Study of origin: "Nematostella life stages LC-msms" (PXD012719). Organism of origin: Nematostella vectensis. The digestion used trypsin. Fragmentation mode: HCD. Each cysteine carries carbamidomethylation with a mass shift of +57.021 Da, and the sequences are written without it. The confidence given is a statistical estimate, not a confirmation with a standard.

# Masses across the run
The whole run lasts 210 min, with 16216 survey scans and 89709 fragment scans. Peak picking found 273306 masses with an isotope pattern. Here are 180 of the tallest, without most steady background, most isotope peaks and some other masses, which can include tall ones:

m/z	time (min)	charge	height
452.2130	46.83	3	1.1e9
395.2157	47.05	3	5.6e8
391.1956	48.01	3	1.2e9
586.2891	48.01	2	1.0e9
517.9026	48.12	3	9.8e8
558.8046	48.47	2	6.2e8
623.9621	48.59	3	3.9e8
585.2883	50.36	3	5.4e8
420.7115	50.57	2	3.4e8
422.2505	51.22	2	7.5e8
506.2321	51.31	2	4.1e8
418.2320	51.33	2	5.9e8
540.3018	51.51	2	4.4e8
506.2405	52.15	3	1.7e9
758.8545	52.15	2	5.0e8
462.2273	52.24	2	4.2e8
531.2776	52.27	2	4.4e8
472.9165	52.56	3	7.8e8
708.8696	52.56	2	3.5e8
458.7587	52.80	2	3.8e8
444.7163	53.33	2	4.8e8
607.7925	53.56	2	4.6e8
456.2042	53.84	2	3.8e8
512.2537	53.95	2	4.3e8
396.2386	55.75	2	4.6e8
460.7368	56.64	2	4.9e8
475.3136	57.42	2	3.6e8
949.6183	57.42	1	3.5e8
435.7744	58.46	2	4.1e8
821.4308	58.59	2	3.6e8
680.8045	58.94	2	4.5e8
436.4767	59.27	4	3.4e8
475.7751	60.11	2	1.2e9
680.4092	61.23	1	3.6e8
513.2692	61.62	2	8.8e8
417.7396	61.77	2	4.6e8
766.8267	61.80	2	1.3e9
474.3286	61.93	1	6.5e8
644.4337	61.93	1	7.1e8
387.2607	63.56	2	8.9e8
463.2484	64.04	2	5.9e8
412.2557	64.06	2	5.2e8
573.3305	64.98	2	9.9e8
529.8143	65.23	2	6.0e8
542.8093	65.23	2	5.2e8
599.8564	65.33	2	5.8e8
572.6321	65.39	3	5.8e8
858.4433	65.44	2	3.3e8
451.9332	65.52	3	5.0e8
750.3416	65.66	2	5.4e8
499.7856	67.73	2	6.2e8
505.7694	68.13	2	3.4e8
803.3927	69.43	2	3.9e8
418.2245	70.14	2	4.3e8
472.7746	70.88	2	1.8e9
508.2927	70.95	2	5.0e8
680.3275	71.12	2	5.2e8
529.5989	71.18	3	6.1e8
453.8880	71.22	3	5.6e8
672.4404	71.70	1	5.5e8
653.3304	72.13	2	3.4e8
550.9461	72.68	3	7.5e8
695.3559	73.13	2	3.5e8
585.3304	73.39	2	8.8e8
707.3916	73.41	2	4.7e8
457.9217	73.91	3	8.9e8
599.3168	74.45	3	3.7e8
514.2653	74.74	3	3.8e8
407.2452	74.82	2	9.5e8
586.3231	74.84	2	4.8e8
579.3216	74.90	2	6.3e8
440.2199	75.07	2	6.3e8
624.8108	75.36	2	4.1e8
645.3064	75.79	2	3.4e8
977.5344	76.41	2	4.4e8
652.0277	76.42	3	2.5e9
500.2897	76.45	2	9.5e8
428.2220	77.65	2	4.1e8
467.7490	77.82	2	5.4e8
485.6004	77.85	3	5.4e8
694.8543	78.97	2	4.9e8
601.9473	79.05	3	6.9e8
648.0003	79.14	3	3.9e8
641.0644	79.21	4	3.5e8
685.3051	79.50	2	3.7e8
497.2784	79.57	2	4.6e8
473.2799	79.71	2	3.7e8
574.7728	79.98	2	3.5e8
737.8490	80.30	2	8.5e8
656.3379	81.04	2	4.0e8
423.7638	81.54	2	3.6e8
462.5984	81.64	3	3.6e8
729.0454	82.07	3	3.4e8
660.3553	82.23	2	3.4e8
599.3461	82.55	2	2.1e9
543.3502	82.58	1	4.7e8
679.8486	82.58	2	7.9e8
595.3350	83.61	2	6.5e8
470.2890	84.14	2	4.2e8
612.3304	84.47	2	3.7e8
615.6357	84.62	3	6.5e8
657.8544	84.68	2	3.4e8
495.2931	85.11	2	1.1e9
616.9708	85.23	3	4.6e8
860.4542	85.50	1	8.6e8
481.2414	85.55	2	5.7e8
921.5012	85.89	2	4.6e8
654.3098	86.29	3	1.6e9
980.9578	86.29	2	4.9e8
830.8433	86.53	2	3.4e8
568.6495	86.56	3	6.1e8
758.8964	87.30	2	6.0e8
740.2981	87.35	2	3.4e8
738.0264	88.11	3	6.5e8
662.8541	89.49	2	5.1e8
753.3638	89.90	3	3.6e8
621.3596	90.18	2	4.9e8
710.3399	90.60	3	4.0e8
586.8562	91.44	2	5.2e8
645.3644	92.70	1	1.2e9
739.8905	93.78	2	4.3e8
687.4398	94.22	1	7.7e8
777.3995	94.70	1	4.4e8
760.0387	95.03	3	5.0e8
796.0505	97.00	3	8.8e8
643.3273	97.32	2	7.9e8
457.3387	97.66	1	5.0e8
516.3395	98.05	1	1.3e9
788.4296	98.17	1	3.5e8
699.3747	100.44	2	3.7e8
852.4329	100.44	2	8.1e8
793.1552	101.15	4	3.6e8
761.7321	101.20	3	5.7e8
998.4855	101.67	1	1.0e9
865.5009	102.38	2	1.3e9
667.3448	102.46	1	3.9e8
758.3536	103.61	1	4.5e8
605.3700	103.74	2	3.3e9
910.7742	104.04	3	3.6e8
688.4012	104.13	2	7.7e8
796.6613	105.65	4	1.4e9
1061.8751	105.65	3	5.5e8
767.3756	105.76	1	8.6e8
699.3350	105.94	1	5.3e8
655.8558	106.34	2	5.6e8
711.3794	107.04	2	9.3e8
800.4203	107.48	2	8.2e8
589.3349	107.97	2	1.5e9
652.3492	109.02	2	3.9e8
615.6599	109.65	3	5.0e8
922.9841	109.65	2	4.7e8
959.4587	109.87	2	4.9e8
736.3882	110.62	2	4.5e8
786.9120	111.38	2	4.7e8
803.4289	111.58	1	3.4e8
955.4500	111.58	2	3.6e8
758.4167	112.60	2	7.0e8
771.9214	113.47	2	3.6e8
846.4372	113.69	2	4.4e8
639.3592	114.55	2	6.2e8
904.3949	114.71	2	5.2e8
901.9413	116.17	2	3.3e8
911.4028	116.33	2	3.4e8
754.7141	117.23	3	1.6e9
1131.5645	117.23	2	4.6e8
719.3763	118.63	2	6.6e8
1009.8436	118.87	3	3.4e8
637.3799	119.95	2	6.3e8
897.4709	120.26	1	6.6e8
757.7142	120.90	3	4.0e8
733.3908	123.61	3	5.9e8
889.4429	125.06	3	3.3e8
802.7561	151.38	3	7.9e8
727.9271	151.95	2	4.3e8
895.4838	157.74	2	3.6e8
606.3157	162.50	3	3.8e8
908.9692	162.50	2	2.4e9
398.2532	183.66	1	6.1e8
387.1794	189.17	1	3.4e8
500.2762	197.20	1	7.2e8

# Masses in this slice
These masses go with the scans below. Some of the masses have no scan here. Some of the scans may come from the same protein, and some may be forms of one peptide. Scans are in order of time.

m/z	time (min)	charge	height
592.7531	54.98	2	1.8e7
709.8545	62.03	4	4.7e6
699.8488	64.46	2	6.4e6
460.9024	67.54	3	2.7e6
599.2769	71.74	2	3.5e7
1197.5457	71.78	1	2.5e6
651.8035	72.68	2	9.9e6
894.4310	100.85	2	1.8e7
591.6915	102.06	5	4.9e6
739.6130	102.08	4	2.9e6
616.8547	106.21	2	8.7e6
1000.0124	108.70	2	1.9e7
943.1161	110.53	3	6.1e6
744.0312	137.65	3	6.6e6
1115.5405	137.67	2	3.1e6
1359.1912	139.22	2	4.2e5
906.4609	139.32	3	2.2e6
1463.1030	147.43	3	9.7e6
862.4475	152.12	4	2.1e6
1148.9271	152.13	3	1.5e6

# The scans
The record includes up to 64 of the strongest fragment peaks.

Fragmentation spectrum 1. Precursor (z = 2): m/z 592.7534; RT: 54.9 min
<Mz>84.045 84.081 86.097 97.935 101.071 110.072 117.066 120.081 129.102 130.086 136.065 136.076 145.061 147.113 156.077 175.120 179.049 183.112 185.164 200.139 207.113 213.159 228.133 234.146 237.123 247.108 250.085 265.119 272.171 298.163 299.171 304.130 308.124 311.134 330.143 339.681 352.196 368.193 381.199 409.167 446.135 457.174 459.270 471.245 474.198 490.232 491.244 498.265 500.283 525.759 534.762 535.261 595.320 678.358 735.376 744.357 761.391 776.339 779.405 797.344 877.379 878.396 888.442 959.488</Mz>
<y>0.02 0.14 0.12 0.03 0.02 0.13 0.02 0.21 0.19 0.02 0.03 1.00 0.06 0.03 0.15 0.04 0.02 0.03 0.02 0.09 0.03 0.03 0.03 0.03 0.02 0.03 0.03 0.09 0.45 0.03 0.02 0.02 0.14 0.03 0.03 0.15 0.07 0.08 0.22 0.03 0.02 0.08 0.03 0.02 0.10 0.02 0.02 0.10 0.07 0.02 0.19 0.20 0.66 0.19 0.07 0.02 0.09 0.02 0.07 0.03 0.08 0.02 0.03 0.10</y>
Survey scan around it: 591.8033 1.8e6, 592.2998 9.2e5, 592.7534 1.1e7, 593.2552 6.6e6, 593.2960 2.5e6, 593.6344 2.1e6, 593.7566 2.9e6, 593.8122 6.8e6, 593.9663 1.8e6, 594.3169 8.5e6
Identified fragments: none made
Proposed peptide: not identified

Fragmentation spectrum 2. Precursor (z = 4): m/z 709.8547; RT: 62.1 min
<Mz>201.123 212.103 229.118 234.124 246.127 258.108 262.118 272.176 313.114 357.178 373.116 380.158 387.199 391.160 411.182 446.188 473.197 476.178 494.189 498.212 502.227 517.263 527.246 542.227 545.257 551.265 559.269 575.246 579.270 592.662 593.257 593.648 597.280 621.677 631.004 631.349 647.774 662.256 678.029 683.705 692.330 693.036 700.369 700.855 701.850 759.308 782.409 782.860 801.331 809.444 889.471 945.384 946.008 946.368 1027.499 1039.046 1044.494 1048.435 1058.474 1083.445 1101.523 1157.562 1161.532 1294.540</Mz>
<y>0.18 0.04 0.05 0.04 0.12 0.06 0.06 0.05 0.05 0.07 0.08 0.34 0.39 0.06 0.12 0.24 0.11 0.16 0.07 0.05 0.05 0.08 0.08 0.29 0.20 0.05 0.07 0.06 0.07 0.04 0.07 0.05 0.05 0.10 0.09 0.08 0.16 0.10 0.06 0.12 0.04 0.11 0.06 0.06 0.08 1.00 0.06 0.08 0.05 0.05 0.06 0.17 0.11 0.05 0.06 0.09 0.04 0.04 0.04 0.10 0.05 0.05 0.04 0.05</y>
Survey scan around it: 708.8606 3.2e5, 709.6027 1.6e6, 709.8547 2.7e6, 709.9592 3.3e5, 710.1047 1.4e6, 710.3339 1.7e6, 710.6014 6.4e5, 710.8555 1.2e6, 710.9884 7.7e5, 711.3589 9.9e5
Identified fragments: none made
Proposed peptide: unassigned

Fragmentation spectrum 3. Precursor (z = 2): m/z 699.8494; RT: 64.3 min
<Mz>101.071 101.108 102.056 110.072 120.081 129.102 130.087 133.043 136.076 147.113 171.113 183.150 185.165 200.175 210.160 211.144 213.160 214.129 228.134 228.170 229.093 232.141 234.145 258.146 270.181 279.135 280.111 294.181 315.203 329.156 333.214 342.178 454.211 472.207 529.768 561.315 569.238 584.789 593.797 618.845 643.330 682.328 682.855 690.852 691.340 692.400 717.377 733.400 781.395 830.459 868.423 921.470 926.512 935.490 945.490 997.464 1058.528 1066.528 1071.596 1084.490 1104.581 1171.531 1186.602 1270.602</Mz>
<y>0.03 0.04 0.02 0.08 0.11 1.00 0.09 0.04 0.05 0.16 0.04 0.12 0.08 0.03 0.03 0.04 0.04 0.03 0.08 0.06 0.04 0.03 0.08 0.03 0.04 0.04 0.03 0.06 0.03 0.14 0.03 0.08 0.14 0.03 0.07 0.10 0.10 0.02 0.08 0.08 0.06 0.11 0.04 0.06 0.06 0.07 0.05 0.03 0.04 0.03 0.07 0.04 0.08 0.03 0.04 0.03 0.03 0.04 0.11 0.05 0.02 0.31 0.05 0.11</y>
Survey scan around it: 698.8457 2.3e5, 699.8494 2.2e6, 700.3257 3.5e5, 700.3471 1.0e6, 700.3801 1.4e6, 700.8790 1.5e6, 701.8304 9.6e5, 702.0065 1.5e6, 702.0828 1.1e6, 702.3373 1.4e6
Identified fragments: 147.113 -> y1 +K; 294.181 -> y2 +F; 454.211 -> y3 +C; 569.238 -> y4 +D; 682.328 -> y5 +I; 781.395 -> y6 +V; 868.423 -> y7 +S; 997.464 -> y8 +E; 1084.490 -> y9 +S; 1171.531 -> y10 +S; 1270.602 -> y11 +V; 228.170 -> b2 +KV; 315.203 -> b3 +S; 717.377 -> b7; 830.459 -> b8 +I; 945.490 -> b9 +D; 129.102 -> y1-H2O; 130.087 -> y1-NH3; 210.160 -> b2-H2O; 211.144 -> b2-NH3; 101.108 -> a1; 200.175 -> a2; 690.852 -> prec-H2O^2; 691.340 -> prec-NH3^2; 102.056 -> E immonium; 120.081 -> F immonium; 133.043 -> C(cam) immonium
Proposed peptide: KVSSESVIDCFK [99%]
From: EF-hand domain-containing protein (NEMVEDRAFT_v1g106088, A7S688)

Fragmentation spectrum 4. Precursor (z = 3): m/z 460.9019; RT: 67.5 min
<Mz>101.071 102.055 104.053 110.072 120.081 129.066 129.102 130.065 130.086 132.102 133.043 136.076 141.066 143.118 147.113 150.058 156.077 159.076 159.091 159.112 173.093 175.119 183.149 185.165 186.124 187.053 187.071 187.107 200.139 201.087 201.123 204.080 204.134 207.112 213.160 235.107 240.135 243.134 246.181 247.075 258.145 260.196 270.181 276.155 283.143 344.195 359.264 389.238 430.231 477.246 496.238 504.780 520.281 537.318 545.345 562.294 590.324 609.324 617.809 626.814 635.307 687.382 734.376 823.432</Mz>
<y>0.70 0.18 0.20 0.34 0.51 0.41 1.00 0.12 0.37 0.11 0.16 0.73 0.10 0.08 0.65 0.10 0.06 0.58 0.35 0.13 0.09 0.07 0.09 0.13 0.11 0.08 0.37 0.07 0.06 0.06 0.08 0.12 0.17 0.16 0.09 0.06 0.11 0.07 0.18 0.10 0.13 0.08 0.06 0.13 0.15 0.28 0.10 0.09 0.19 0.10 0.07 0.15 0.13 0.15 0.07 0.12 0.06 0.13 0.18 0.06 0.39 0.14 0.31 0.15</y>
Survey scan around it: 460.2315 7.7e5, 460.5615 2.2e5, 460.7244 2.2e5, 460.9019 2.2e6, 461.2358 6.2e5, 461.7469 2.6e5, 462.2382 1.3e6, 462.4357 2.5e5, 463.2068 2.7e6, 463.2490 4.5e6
Identified fragments: 147.113 -> y1 +K; 204.134 -> y2 +G; 430.231 -> y4 +PE; 617.809 -> b11^2; 129.102 -> y1-H2O; 130.086 -> y1-NH3; 186.124 -> y2-H2O; 187.107 -> y2-NH3; 133.043 -> a1; 204.080 -> a2; 102.055 -> E immonium; 110.072 -> H immonium
Proposed peptide: CANLEHLLPEGK [70%]
From: Transmembrane protein 143 (NEMVEDRAFT_v1g125584, A7SP24), if the peptide is right

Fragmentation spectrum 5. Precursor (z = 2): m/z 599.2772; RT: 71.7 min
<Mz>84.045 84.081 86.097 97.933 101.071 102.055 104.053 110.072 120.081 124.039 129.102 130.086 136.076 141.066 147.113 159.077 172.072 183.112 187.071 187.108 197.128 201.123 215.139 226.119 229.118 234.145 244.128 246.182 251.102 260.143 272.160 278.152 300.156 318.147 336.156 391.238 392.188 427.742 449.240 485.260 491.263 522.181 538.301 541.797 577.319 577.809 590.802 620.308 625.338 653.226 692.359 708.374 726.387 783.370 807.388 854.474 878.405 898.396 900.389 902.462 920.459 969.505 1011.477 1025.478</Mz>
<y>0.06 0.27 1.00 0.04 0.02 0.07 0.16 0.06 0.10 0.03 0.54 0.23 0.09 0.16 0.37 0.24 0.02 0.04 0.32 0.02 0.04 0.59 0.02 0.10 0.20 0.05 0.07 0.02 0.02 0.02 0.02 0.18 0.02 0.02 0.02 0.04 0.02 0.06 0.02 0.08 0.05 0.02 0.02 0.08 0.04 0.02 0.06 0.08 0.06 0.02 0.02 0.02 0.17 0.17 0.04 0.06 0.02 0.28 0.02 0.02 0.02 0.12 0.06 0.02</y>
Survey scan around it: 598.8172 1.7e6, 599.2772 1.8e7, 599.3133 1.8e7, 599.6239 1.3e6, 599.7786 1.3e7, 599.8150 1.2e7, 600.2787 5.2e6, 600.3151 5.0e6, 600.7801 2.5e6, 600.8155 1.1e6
Identified fragments: 147.113 -> y1 +K; 246.182 -> y2 +V; 491.263 -> y4 +NM; 620.308 -> y5 +E; 783.370 -> y6 +Y; 392.188 -> y6^2; 898.396 -> y7 +D; 1011.477 -> y8 +I; 187.071 -> b2 +GE; 300.156 -> b3 +I; 129.102 -> y1-H2O; 130.086 -> y1-NH3; 159.077 -> a2; 272.160 -> a3; 201.123 -> int. ID-CO; 229.118 -> int. ID; 522.181 -> int. DYEN; 84.045 -> E-H2O immonium; 84.081 -> K-NH3 immonium; 86.097 -> L/I immonium; 102.055 -> E immonium; 104.053 -> M immonium; 136.076 -> Y immonium
Proposed peptide: GEIDYENMVK [99%]
From: EF-hand domain-containing protein (NEMVEDRAFT_v1g106088, A7S688)

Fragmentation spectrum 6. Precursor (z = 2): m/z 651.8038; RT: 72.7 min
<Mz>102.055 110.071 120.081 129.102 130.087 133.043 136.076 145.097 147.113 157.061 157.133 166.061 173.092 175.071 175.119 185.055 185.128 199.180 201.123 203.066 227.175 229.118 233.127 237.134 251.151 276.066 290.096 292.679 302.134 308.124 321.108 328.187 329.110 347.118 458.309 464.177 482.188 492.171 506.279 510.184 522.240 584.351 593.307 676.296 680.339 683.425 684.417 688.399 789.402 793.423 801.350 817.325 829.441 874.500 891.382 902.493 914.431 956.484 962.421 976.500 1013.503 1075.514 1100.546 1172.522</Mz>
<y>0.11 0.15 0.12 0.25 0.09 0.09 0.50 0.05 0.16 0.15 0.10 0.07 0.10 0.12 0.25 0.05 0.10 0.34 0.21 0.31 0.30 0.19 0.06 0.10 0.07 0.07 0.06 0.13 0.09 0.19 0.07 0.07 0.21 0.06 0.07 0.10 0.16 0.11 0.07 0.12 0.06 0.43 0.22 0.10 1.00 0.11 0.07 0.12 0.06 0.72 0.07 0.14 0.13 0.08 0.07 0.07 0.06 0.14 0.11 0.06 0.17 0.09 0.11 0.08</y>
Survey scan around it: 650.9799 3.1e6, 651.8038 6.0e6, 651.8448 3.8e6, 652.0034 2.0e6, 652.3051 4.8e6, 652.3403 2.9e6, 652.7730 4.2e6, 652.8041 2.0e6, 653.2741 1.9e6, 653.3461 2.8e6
Identified fragments: 175.119 -> y1 +R; 506.279 -> y4 +SML; 593.307 -> y5 +S; 680.339 -> y6 +S; 793.423 -> y7 +I; 956.484 -> y8 +Y; 1013.503 -> y9 +G; 1100.546 -> y10 +S; 203.066 -> b2 +SD; 290.096 -> b3 +S; 347.118 -> b4 +G; 510.184 -> b5 +Y; 185.055 -> b2-H2O; 329.110 -> b4-H2O; 492.171 -> b5-H2O; 175.071 -> a2; 482.188 -> a5; 201.123 -> int. IS; 308.124 -> int. SGY; 136.076 -> Y immonium
Proposed peptide: SDSGYISSSMLR [99%]
From: EF-hand domain-containing protein (NEMVEDRAFT_v1g106088, A7S688)

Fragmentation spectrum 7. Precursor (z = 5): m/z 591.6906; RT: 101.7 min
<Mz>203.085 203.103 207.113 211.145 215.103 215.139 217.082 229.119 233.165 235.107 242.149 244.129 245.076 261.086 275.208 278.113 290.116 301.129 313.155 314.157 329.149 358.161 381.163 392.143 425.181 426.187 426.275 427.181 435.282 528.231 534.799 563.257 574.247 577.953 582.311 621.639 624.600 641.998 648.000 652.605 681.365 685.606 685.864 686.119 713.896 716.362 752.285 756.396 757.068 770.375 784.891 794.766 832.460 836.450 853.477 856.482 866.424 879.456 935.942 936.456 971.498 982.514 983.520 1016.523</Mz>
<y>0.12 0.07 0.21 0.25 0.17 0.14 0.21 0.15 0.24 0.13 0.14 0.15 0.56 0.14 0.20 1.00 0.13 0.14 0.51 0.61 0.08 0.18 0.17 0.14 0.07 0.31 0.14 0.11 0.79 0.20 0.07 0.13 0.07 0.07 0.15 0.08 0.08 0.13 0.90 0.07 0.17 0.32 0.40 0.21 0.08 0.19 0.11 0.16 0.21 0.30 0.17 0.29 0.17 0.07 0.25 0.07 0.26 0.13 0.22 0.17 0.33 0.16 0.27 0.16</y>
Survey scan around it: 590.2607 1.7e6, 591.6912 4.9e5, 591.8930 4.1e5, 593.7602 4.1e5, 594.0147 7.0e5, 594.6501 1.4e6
Identified fragments: 275.208 -> y2 +KK; 879.456 -> y7; 1016.523 -> y8 +H; 716.362 -> y12^2; 784.891 -> y13^2 +H; 866.424 -> y14^2 +Y; 577.953 -> y14^3; 971.498 -> y16^2 +PI; 648.000 -> y16^3; 290.116 -> b3 +SAM; 752.285 -> b7; 936.456 -> b24^3; 392.143 -> int. FDE
Proposed peptide: SAMAFDEFLPIYHSVTQHCLTTEKK isolated at M+1 [90%]
From: EF-hand domain-containing protein (NEMVEDRAFT_v1g106088, A7S688)

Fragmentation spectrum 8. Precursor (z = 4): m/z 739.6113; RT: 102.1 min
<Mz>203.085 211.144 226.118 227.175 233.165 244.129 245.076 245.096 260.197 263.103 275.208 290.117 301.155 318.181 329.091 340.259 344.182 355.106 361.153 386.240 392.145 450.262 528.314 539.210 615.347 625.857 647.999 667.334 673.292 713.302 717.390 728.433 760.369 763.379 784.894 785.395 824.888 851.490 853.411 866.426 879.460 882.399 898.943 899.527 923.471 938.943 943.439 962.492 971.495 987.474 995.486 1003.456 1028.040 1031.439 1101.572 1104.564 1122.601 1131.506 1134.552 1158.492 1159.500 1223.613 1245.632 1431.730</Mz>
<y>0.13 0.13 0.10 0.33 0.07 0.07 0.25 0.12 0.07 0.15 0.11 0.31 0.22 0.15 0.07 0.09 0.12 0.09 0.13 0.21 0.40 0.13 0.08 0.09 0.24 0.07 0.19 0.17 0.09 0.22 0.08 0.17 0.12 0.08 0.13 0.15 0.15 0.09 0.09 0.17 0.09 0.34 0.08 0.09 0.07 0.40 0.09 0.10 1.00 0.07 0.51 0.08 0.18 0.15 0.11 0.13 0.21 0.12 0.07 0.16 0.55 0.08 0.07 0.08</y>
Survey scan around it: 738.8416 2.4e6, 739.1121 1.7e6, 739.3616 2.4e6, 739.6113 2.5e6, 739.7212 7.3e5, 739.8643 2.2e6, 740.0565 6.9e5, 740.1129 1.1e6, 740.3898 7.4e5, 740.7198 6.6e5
Identified fragments: 275.208 -> y2 +KK; 879.460 -> y7; 1245.632 -> y10 +TQH; 1431.730 -> y12 +SV; 784.894 -> y13^2 +H; 866.426 -> y14^2 +Y; 971.495 -> y16^2 +PI; 647.999 -> y16^3; 1028.040 -> y17^2 +L; 1101.572 -> y18^2 +F; 1223.613 -> y20^2 +DE; 290.117 -> b3 +SAM; 361.153 -> b4 +A; 386.240 -> y3-H2O; 962.492 -> y16-H2O^2; 392.145 -> int. FDE; 539.210 -> int. FDEF; 785.395 -> y13^2 13C
Proposed peptide: SAMAFDEFLPIYHSVTQHCLTTEKK isolated at M+2 [99%]
From: EF-hand domain-containing protein (NEMVEDRAFT_v1g106088, A7S688)

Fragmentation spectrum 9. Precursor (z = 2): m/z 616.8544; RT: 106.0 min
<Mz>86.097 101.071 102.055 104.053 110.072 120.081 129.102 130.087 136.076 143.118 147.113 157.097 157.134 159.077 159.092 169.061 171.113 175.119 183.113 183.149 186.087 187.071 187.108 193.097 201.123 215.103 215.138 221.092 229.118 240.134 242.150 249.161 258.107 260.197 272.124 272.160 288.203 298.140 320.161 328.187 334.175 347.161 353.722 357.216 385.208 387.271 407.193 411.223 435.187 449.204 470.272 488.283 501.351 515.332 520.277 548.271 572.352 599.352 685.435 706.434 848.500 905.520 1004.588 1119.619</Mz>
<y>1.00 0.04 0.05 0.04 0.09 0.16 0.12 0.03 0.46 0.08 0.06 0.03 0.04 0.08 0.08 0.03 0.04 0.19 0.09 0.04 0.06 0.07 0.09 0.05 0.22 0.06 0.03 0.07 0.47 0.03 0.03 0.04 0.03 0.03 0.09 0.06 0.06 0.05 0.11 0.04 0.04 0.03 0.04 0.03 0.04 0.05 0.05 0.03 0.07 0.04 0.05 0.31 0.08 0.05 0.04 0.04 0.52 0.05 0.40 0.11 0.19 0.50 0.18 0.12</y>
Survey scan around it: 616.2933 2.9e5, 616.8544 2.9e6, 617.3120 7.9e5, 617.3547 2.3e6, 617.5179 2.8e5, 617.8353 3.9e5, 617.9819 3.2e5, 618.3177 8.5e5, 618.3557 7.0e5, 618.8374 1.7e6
Identified fragments: 175.119 -> y1 +R; 288.203 -> y2 +L; 387.271 -> y3 +V; 515.332 -> y4 +Q; 572.352 -> y5 +G; 685.435 -> y6 +L; 848.500 -> y7 +Y; 905.520 -> y8 +G; 1004.588 -> y9 +V; 1119.619 -> y10 +D; 229.118 -> b2 +ID; 328.187 -> b3 +V; 385.208 -> b4 +G; 548.271 -> b5 +Y; 201.123 -> a2; 357.216 -> a4; 520.277 -> a5; 129.102 -> int. VG-CO; 143.118 -> int. LG-CO; 157.097 -> int. VG; 171.113 -> int. LG; 186.087 -> int. GQ; 187.108 -> int. DV-CO; 193.097 -> int. GY-CO; 215.103 -> int. DV; 221.092 -> int. GY; 272.124 -> int. DVG; 320.161 -> int. VGY; 334.175 -> int. GYL; 435.187 -> int. DVGY; 86.097 -> L/I immonium; 101.071 -> Q immonium; 136.076 -> Y immonium
Proposed peptide: IDVGYLGQVLR [99%]
From: EF-hand domain-containing protein (NEMVEDRAFT_v1g106088, A7S688)

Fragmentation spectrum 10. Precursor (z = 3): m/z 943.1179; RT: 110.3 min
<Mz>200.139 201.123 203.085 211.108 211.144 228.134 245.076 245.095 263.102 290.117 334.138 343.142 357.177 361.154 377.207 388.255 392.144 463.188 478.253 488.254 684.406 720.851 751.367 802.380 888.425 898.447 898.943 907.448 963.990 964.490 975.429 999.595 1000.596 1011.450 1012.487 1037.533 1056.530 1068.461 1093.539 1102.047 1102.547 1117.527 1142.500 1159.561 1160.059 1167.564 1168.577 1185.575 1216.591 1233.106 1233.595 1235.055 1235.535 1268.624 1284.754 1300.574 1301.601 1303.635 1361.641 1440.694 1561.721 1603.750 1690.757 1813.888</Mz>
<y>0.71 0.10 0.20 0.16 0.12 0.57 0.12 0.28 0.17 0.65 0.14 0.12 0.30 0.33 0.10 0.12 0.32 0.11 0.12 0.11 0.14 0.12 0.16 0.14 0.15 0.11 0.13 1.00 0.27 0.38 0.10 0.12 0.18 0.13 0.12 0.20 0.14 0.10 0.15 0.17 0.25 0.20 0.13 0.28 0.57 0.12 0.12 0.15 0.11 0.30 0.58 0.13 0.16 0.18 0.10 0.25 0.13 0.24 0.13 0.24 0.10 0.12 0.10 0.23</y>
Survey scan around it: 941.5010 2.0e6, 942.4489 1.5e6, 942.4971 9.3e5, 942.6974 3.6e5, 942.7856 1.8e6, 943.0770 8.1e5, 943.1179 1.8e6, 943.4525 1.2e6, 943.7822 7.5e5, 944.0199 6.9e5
Identified fragments: 377.207 -> y3 +TEK; 478.253 -> y4 +T; 751.367 -> y6 +CL; 888.425 -> y7 +H; 1117.527 -> y9 +TQ; 1216.591 -> y10 +V; 1303.635 -> y11 +S; 1440.694 -> y12 +H; 720.851 -> y12^2; 1603.750 -> y13 +Y; 802.380 -> y13^2; 1813.888 -> y15 +PI; 907.448 -> y15^2; 963.990 -> y16^2 +L; 1037.533 -> y17^2 +F; 1102.047 -> y18^2 +E; 1159.561 -> y19^2 +D; 1233.106 -> y20^2 +F; 1268.624 -> y21^2 +A; 290.117 -> b3 +SAM; 361.154 -> b4 +A; 898.447 -> y15-H2O^2; 898.943 -> y15-NH3^2; 1093.539 -> y18-NH3^2; 343.142 -> b4-H2O; 201.123 -> int. VT; 203.085 -> int. AM; 211.144 -> int. LP; 245.076 -> int. DE; 263.102 -> int. FD; 334.138 -> int. AFD; 392.144 -> int. FDE; 964.490 -> y16^2 13C; 1102.547 -> y18^2 13C; 1160.059 -> y19^2 13C
Proposed peptide: SAMAFDEFLPIYHSVTQHCLTTEK isolated at M+2 [99%]
From: EF-hand domain-containing protein (NEMVEDRAFT_v1g106088, A7S688)

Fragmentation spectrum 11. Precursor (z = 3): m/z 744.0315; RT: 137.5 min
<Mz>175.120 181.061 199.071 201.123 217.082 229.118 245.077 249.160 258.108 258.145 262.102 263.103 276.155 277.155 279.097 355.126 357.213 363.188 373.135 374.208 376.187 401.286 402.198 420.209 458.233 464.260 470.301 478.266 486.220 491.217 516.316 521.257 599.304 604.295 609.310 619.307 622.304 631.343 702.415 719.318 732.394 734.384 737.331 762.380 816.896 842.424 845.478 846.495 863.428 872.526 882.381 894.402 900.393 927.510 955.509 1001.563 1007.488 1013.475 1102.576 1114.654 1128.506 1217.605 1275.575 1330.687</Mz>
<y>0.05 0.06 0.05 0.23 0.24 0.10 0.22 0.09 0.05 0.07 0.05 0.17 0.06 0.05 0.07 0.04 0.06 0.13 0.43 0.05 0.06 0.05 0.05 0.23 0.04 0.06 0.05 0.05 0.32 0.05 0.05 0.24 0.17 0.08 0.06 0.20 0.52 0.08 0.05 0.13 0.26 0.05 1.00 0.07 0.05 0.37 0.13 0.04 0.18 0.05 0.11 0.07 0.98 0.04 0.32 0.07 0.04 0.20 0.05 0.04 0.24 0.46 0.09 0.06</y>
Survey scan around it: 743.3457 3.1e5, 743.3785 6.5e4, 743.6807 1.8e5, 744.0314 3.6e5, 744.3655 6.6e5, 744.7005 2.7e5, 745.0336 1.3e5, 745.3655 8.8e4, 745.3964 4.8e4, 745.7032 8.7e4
Identified fragments: 276.155 -> y2 +EK; 363.188 -> y3 +S; 420.209 -> y4 +G; 521.257 -> y5 +T; 622.304 -> y6 +T; 737.331 -> y7 +D; 900.393 -> y8 +Y; 1013.475 -> y9 +L; 1128.506 -> y10 +D; 1275.575 -> y11 +F; 245.077 -> b2 +DE; 373.135 -> b3 +Q; 486.220 -> b4 +L; 599.304 -> b5 +L; 842.424 -> b7 +KD; 955.509 -> b8 +I; 1102.576 -> b9 +F; 1217.605 -> b10 +D; 609.310 -> b10^2; 1330.687 -> b11 +L; 258.145 -> y2-H2O; 402.198 -> y4-H2O; 604.295 -> y6-H2O; 719.318 -> y7-H2O; 882.381 -> y8-H2O; 355.126 -> b3-H2O; 217.082 -> a2; 927.510 -> a8; 201.123 -> int. DI-CO; 229.118 -> int. DI; 249.160 -> int. LY-CO; 258.108 -> int. EQ; 263.103 -> int. FD; 277.155 -> int. LY; 279.097 -> int. YD; 357.213 -> int. LKD; 376.187 -> int. DIF; 491.217 -> int. DIFD
Proposed peptide: DEQLLKDIFDLYDTTGSEK [99%]
From: EF-hand domain-containing protein (NEMVEDRAFT_v1g106088, A7S688)

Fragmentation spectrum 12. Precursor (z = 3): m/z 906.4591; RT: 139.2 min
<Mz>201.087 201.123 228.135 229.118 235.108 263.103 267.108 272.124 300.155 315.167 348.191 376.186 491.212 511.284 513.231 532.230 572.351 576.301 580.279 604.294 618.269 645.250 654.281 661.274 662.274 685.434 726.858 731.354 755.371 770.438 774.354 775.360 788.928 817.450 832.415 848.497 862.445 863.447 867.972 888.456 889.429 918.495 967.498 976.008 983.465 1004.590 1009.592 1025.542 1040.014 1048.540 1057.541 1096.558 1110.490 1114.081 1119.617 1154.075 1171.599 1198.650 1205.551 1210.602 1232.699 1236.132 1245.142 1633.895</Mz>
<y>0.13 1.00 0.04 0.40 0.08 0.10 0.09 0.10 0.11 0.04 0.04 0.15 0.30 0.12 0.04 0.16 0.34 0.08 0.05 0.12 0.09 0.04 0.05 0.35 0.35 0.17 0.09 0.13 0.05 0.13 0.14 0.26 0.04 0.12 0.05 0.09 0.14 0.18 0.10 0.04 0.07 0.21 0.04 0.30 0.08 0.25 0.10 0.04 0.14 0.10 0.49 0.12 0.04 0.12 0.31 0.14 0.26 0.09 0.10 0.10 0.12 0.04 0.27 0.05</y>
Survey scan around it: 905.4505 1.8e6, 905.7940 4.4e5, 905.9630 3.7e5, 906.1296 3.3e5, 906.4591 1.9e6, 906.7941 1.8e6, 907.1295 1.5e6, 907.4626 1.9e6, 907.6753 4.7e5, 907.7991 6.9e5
Relative to scan 9, the neutral mass is about 1484.66 Da heavier. Shared peaks include scan 9's y5, y6, y7, y9 and y10.
Identified fragments: 572.351 -> y5; 685.434 -> y6 +L; 848.497 -> y7 +Y; 1004.590 -> y9 +VG; 1119.617 -> y10 +D; 1232.699 -> y11 +I; 1633.895 -> y15; 817.450 -> y15^2; 867.972 -> y16^2 +T; 918.495 -> y17^2 +T; 976.008 -> y18^2 +D; 1057.541 -> y19^2 +Y; 1114.081 -> y20^2 +L; 1171.599 -> y21^2 +D; 1245.142 -> y22^2 +F; 229.118 -> b2 +DI; 376.186 -> b3 +F; 491.212 -> b4 +D; 604.294 -> b5 +L; 967.498 -> y18-NH3^2; 1048.540 -> y19-H2O^2; 1236.132 -> y22-H2O^2; 201.123 -> a2; 348.191 -> a3; 576.301 -> a5; 228.135 -> int. QV; 235.108 -> int. FD-CO; 263.103 -> int. FD; 272.124 -> int. DVG
Proposed peptide: DIFDLYDTTGSEKIDVGYLGQVLR [99%]
From: EF-hand domain-containing protein (NEMVEDRAFT_v1g106088, A7S688)

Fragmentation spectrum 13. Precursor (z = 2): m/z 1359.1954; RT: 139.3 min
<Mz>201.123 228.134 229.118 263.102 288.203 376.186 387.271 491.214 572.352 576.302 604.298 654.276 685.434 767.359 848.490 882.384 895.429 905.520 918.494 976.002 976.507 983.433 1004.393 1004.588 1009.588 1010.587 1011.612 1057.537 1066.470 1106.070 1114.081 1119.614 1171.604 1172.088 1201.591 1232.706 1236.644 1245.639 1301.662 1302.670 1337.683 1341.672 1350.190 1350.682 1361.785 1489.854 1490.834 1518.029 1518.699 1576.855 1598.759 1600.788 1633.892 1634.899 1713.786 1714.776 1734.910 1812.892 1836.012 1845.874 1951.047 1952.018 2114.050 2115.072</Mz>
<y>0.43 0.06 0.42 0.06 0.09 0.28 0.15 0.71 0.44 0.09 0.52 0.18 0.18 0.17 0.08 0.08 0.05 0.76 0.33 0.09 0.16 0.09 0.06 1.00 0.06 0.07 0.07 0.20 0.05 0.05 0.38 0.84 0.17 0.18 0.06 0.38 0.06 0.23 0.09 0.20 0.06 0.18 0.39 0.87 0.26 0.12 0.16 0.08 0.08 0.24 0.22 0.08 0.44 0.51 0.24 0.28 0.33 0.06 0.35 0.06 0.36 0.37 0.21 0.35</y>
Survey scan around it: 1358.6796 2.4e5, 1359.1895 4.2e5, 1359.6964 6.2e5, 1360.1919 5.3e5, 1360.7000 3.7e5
The same neutral mass as scan 12, in a different charge state and at about the same time. Shared peaks include that scan's y10, y11, y15, y17^2, y18^2, y19^2, y20^2 and y21^2.
Identified fragments: 288.203 -> y2 +LR; 387.271 -> y3 +V; 572.352 -> y5 +GQ; 685.434 -> y6 +L; 848.490 -> y7 +Y; 905.520 -> y8 +G; 1004.588 -> y9 +V; 1119.614 -> y10 +D; 1232.706 -> y11 +I; 1576.855 -> y14 +SEK; 1633.892 -> y15 +G; 918.494 -> y17^2 +TT; 976.002 -> y18^2 +D; 2114.050 -> y19 +Y; 1057.537 -> y19^2; 1114.081 -> y20^2 +L; 1171.604 -> y21^2 +D; 1301.662 -> y23^2 +IF; 229.118 -> b2 +DI; 376.186 -> b3 +F; 491.214 -> b4 +D; 604.298 -> b5 +L; 767.359 -> b6 +Y; 882.384 -> b7 +D; 983.433 -> b8 +T; 1598.759 -> b14; 1713.786 -> b15 +D; 1066.470 -> b9-H2O; 201.123 -> a2; 576.302 -> a5; 1350.190 -> prec-H2O^2; 1350.682 -> prec-NH3^2; 228.134 -> int. QV; 263.102 -> int. FD; 976.507 -> y18^2 13C; 1634.899 -> y15 13C; 1714.776 -> b15 13C
Proposed peptide: DIFDLYDTTGSEKIDVGYLGQVLR [90%]
From: EF-hand domain-containing protein (NEMVEDRAFT_v1g106088, A7S688)

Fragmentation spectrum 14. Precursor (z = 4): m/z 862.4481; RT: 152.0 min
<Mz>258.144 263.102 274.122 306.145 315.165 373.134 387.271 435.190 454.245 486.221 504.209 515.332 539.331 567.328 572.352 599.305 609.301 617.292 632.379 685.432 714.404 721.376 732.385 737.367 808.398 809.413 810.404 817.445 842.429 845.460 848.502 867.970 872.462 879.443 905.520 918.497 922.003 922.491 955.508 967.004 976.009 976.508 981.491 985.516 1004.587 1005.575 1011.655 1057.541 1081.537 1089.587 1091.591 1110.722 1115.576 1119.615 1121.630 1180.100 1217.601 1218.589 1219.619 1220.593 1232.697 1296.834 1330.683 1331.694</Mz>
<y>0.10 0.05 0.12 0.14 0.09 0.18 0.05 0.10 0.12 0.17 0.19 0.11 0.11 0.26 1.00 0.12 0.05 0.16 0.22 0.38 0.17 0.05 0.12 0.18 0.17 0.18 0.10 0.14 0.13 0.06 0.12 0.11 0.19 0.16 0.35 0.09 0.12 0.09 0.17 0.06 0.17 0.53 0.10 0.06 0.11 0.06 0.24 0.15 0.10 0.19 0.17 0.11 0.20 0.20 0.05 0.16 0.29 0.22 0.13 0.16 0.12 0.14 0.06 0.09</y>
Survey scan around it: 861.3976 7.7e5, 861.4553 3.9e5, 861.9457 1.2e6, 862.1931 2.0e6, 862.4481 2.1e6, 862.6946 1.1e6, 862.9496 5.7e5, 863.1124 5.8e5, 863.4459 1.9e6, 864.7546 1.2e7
Identified fragments: 387.271 -> y3 +VLR; 515.332 -> y4 +Q; 572.352 -> y5 +G; 685.432 -> y6 +L; 848.502 -> y7 +Y; 905.520 -> y8 +G; 1004.587 -> y9 +V; 1119.615 -> y10 +D; 1232.697 -> y11 +I; 817.445 -> y15^2; 867.970 -> y16^2 +T; 918.497 -> y17^2 +T; 976.009 -> y18^2 +D; 1057.541 -> y19^2 +Y; 373.134 -> b3 +DEQ; 486.221 -> b4 +L; 599.305 -> b5 +L; 842.429 -> b7 +KD; 955.508 -> b8 +I; 1217.601 -> b10 +FD; 609.301 -> b10^2; 1330.683 -> b11 +L; 1220.593 -> b21^2; 967.004 -> y18-H2O^2; 258.144 -> int. EK; 263.102 -> int. FD; 435.190 -> int. DVGY; 976.508 -> y18^2 13C; 1331.694 -> b11 13C
Proposed peptide: DEQLLKDIFDLYDTTGSEKIDVGYLGQVLR isolated at M+3 [99%]
From: EF-hand domain-containing protein (NEMVEDRAFT_v1g106088, A7S688)

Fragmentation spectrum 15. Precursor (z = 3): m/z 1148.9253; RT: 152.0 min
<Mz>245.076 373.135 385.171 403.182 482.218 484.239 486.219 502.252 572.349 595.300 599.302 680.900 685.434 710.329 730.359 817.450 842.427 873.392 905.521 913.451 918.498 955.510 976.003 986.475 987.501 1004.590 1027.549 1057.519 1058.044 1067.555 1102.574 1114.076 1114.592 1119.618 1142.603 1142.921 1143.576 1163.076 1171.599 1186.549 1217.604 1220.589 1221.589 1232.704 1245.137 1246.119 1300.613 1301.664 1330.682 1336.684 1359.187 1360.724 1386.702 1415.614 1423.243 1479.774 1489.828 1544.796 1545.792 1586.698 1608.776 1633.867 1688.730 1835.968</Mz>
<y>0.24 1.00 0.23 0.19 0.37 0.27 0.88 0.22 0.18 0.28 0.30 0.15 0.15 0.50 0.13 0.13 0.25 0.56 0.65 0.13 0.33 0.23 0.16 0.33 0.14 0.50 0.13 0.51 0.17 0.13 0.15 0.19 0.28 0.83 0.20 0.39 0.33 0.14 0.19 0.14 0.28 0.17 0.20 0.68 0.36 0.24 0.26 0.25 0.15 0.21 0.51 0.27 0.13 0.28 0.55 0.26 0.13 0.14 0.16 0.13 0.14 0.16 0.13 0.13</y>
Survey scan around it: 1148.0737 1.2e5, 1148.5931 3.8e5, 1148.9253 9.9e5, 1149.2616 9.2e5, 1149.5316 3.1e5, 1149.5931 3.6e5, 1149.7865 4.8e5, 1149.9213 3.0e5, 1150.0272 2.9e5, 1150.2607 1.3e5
Identified fragments: 572.349 -> y5; 685.434 -> y6 +L; 905.521 -> y8 +GY; 1004.590 -> y9 +V; 1119.618 -> y10 +D; 1232.704 -> y11 +I; 680.900 -> y12^2 +K; 1489.828 -> y13 +E; 1633.867 -> y15 +GS; 817.450 -> y15^2; 1835.968 -> y17 +TT; 918.498 -> y17^2; 976.003 -> y18^2 +D; 1114.076 -> y20^2 +LY; 1171.599 -> y21^2 +D; 1245.137 -> y22^2 +F; 1301.664 -> y23^2 +I; 1359.187 -> y24^2 +D; 1423.243 -> y25^2 +K; 1479.774 -> y26^2 +L; 245.076 -> b2 +DE; 373.135 -> b3 +Q; 486.219 -> b4 +L; 599.302 -> b5 +L; 842.427 -> b7 +KD; 955.510 -> b8 +I; 1102.574 -> b9 +F; 1217.604 -> b10 +D; 1330.682 -> b11 +L; 1608.776 -> b13 +YD; 1163.076 -> b20^2; 1220.589 -> b21^2 +D; 1142.603 -> prec-H2O^3; 1142.921 -> prec-NH3^3
Proposed peptide: DEQLLKDIFDLYDTTGSEKIDVGYLGQVLR isolated at M+1 [99%]
From: EF-hand domain-containing protein (NEMVEDRAFT_v1g106088, A7S688)

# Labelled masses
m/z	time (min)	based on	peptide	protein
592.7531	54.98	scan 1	unassigned	-
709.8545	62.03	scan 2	unassigned	-
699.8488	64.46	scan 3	KVSSESVIDCFK	EF-hand domain-containing protein (A7S688)
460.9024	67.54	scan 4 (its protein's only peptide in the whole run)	CANLEHLLPEGK (uncertain)	Transmembrane protein 143 (A7SP24), if the peptide is right (rests on one peptide)
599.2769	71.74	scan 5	GEIDYENMVK	EF-hand domain-containing protein (A7S688)
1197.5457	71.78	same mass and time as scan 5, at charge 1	GEIDYENMVK	EF-hand domain-containing protein (A7S688)
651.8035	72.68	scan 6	SDSGYISSSMLR	EF-hand domain-containing protein (A7S688)
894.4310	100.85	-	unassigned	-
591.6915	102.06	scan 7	SAMAFDEFLPIYHSVTQHCLTTEKK isolated at M+1	EF-hand domain-containing protein (A7S688)
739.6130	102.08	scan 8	SAMAFDEFLPIYHSVTQHCLTTEKK isolated at M+2	EF-hand domain-containing protein (A7S688)
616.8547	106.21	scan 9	IDVGYLGQVLR	EF-hand domain-containing protein (A7S688)
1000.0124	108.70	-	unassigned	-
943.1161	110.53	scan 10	SAMAFDEFLPIYHSVTQHCLTTEK isolated at M+2	EF-hand domain-containing protein (A7S688)
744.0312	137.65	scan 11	DEQLLKDIFDLYDTTGSEK	EF-hand domain-containing protein (A7S688)
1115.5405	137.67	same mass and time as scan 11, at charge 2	DEQLLKDIFDLYDTTGSEK	EF-hand domain-containing protein (A7S688)
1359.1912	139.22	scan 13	DIFDLYDTTGSEKIDVGYLGQVLR	EF-hand domain-containing protein (A7S688)
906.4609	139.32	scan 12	DIFDLYDTTGSEKIDVGYLGQVLR	EF-hand domain-containing protein (A7S688)
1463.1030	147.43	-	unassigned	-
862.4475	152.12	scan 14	DEQLLKDIFDLYDTTGSEKIDVGYLGQVLR isolated at M+3	EF-hand domain-containing protein (A7S688)
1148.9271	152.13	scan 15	DEQLLKDIFDLYDTTGSEKIDVGYLGQVLR isolated at M+1	EF-hand domain-containing protein (A7S688)

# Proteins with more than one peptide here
- Scans 3, 5, 6, 7, 8, 9, 10, 11, 12, 13, 14 and 15: 9 peptides of EF-hand domain-containing protein (NEMVEDRAFT_v1g106088, A7S688). These scans cover residues 5-34, 55-90, 95-106 and 133-142 of its 149 residues.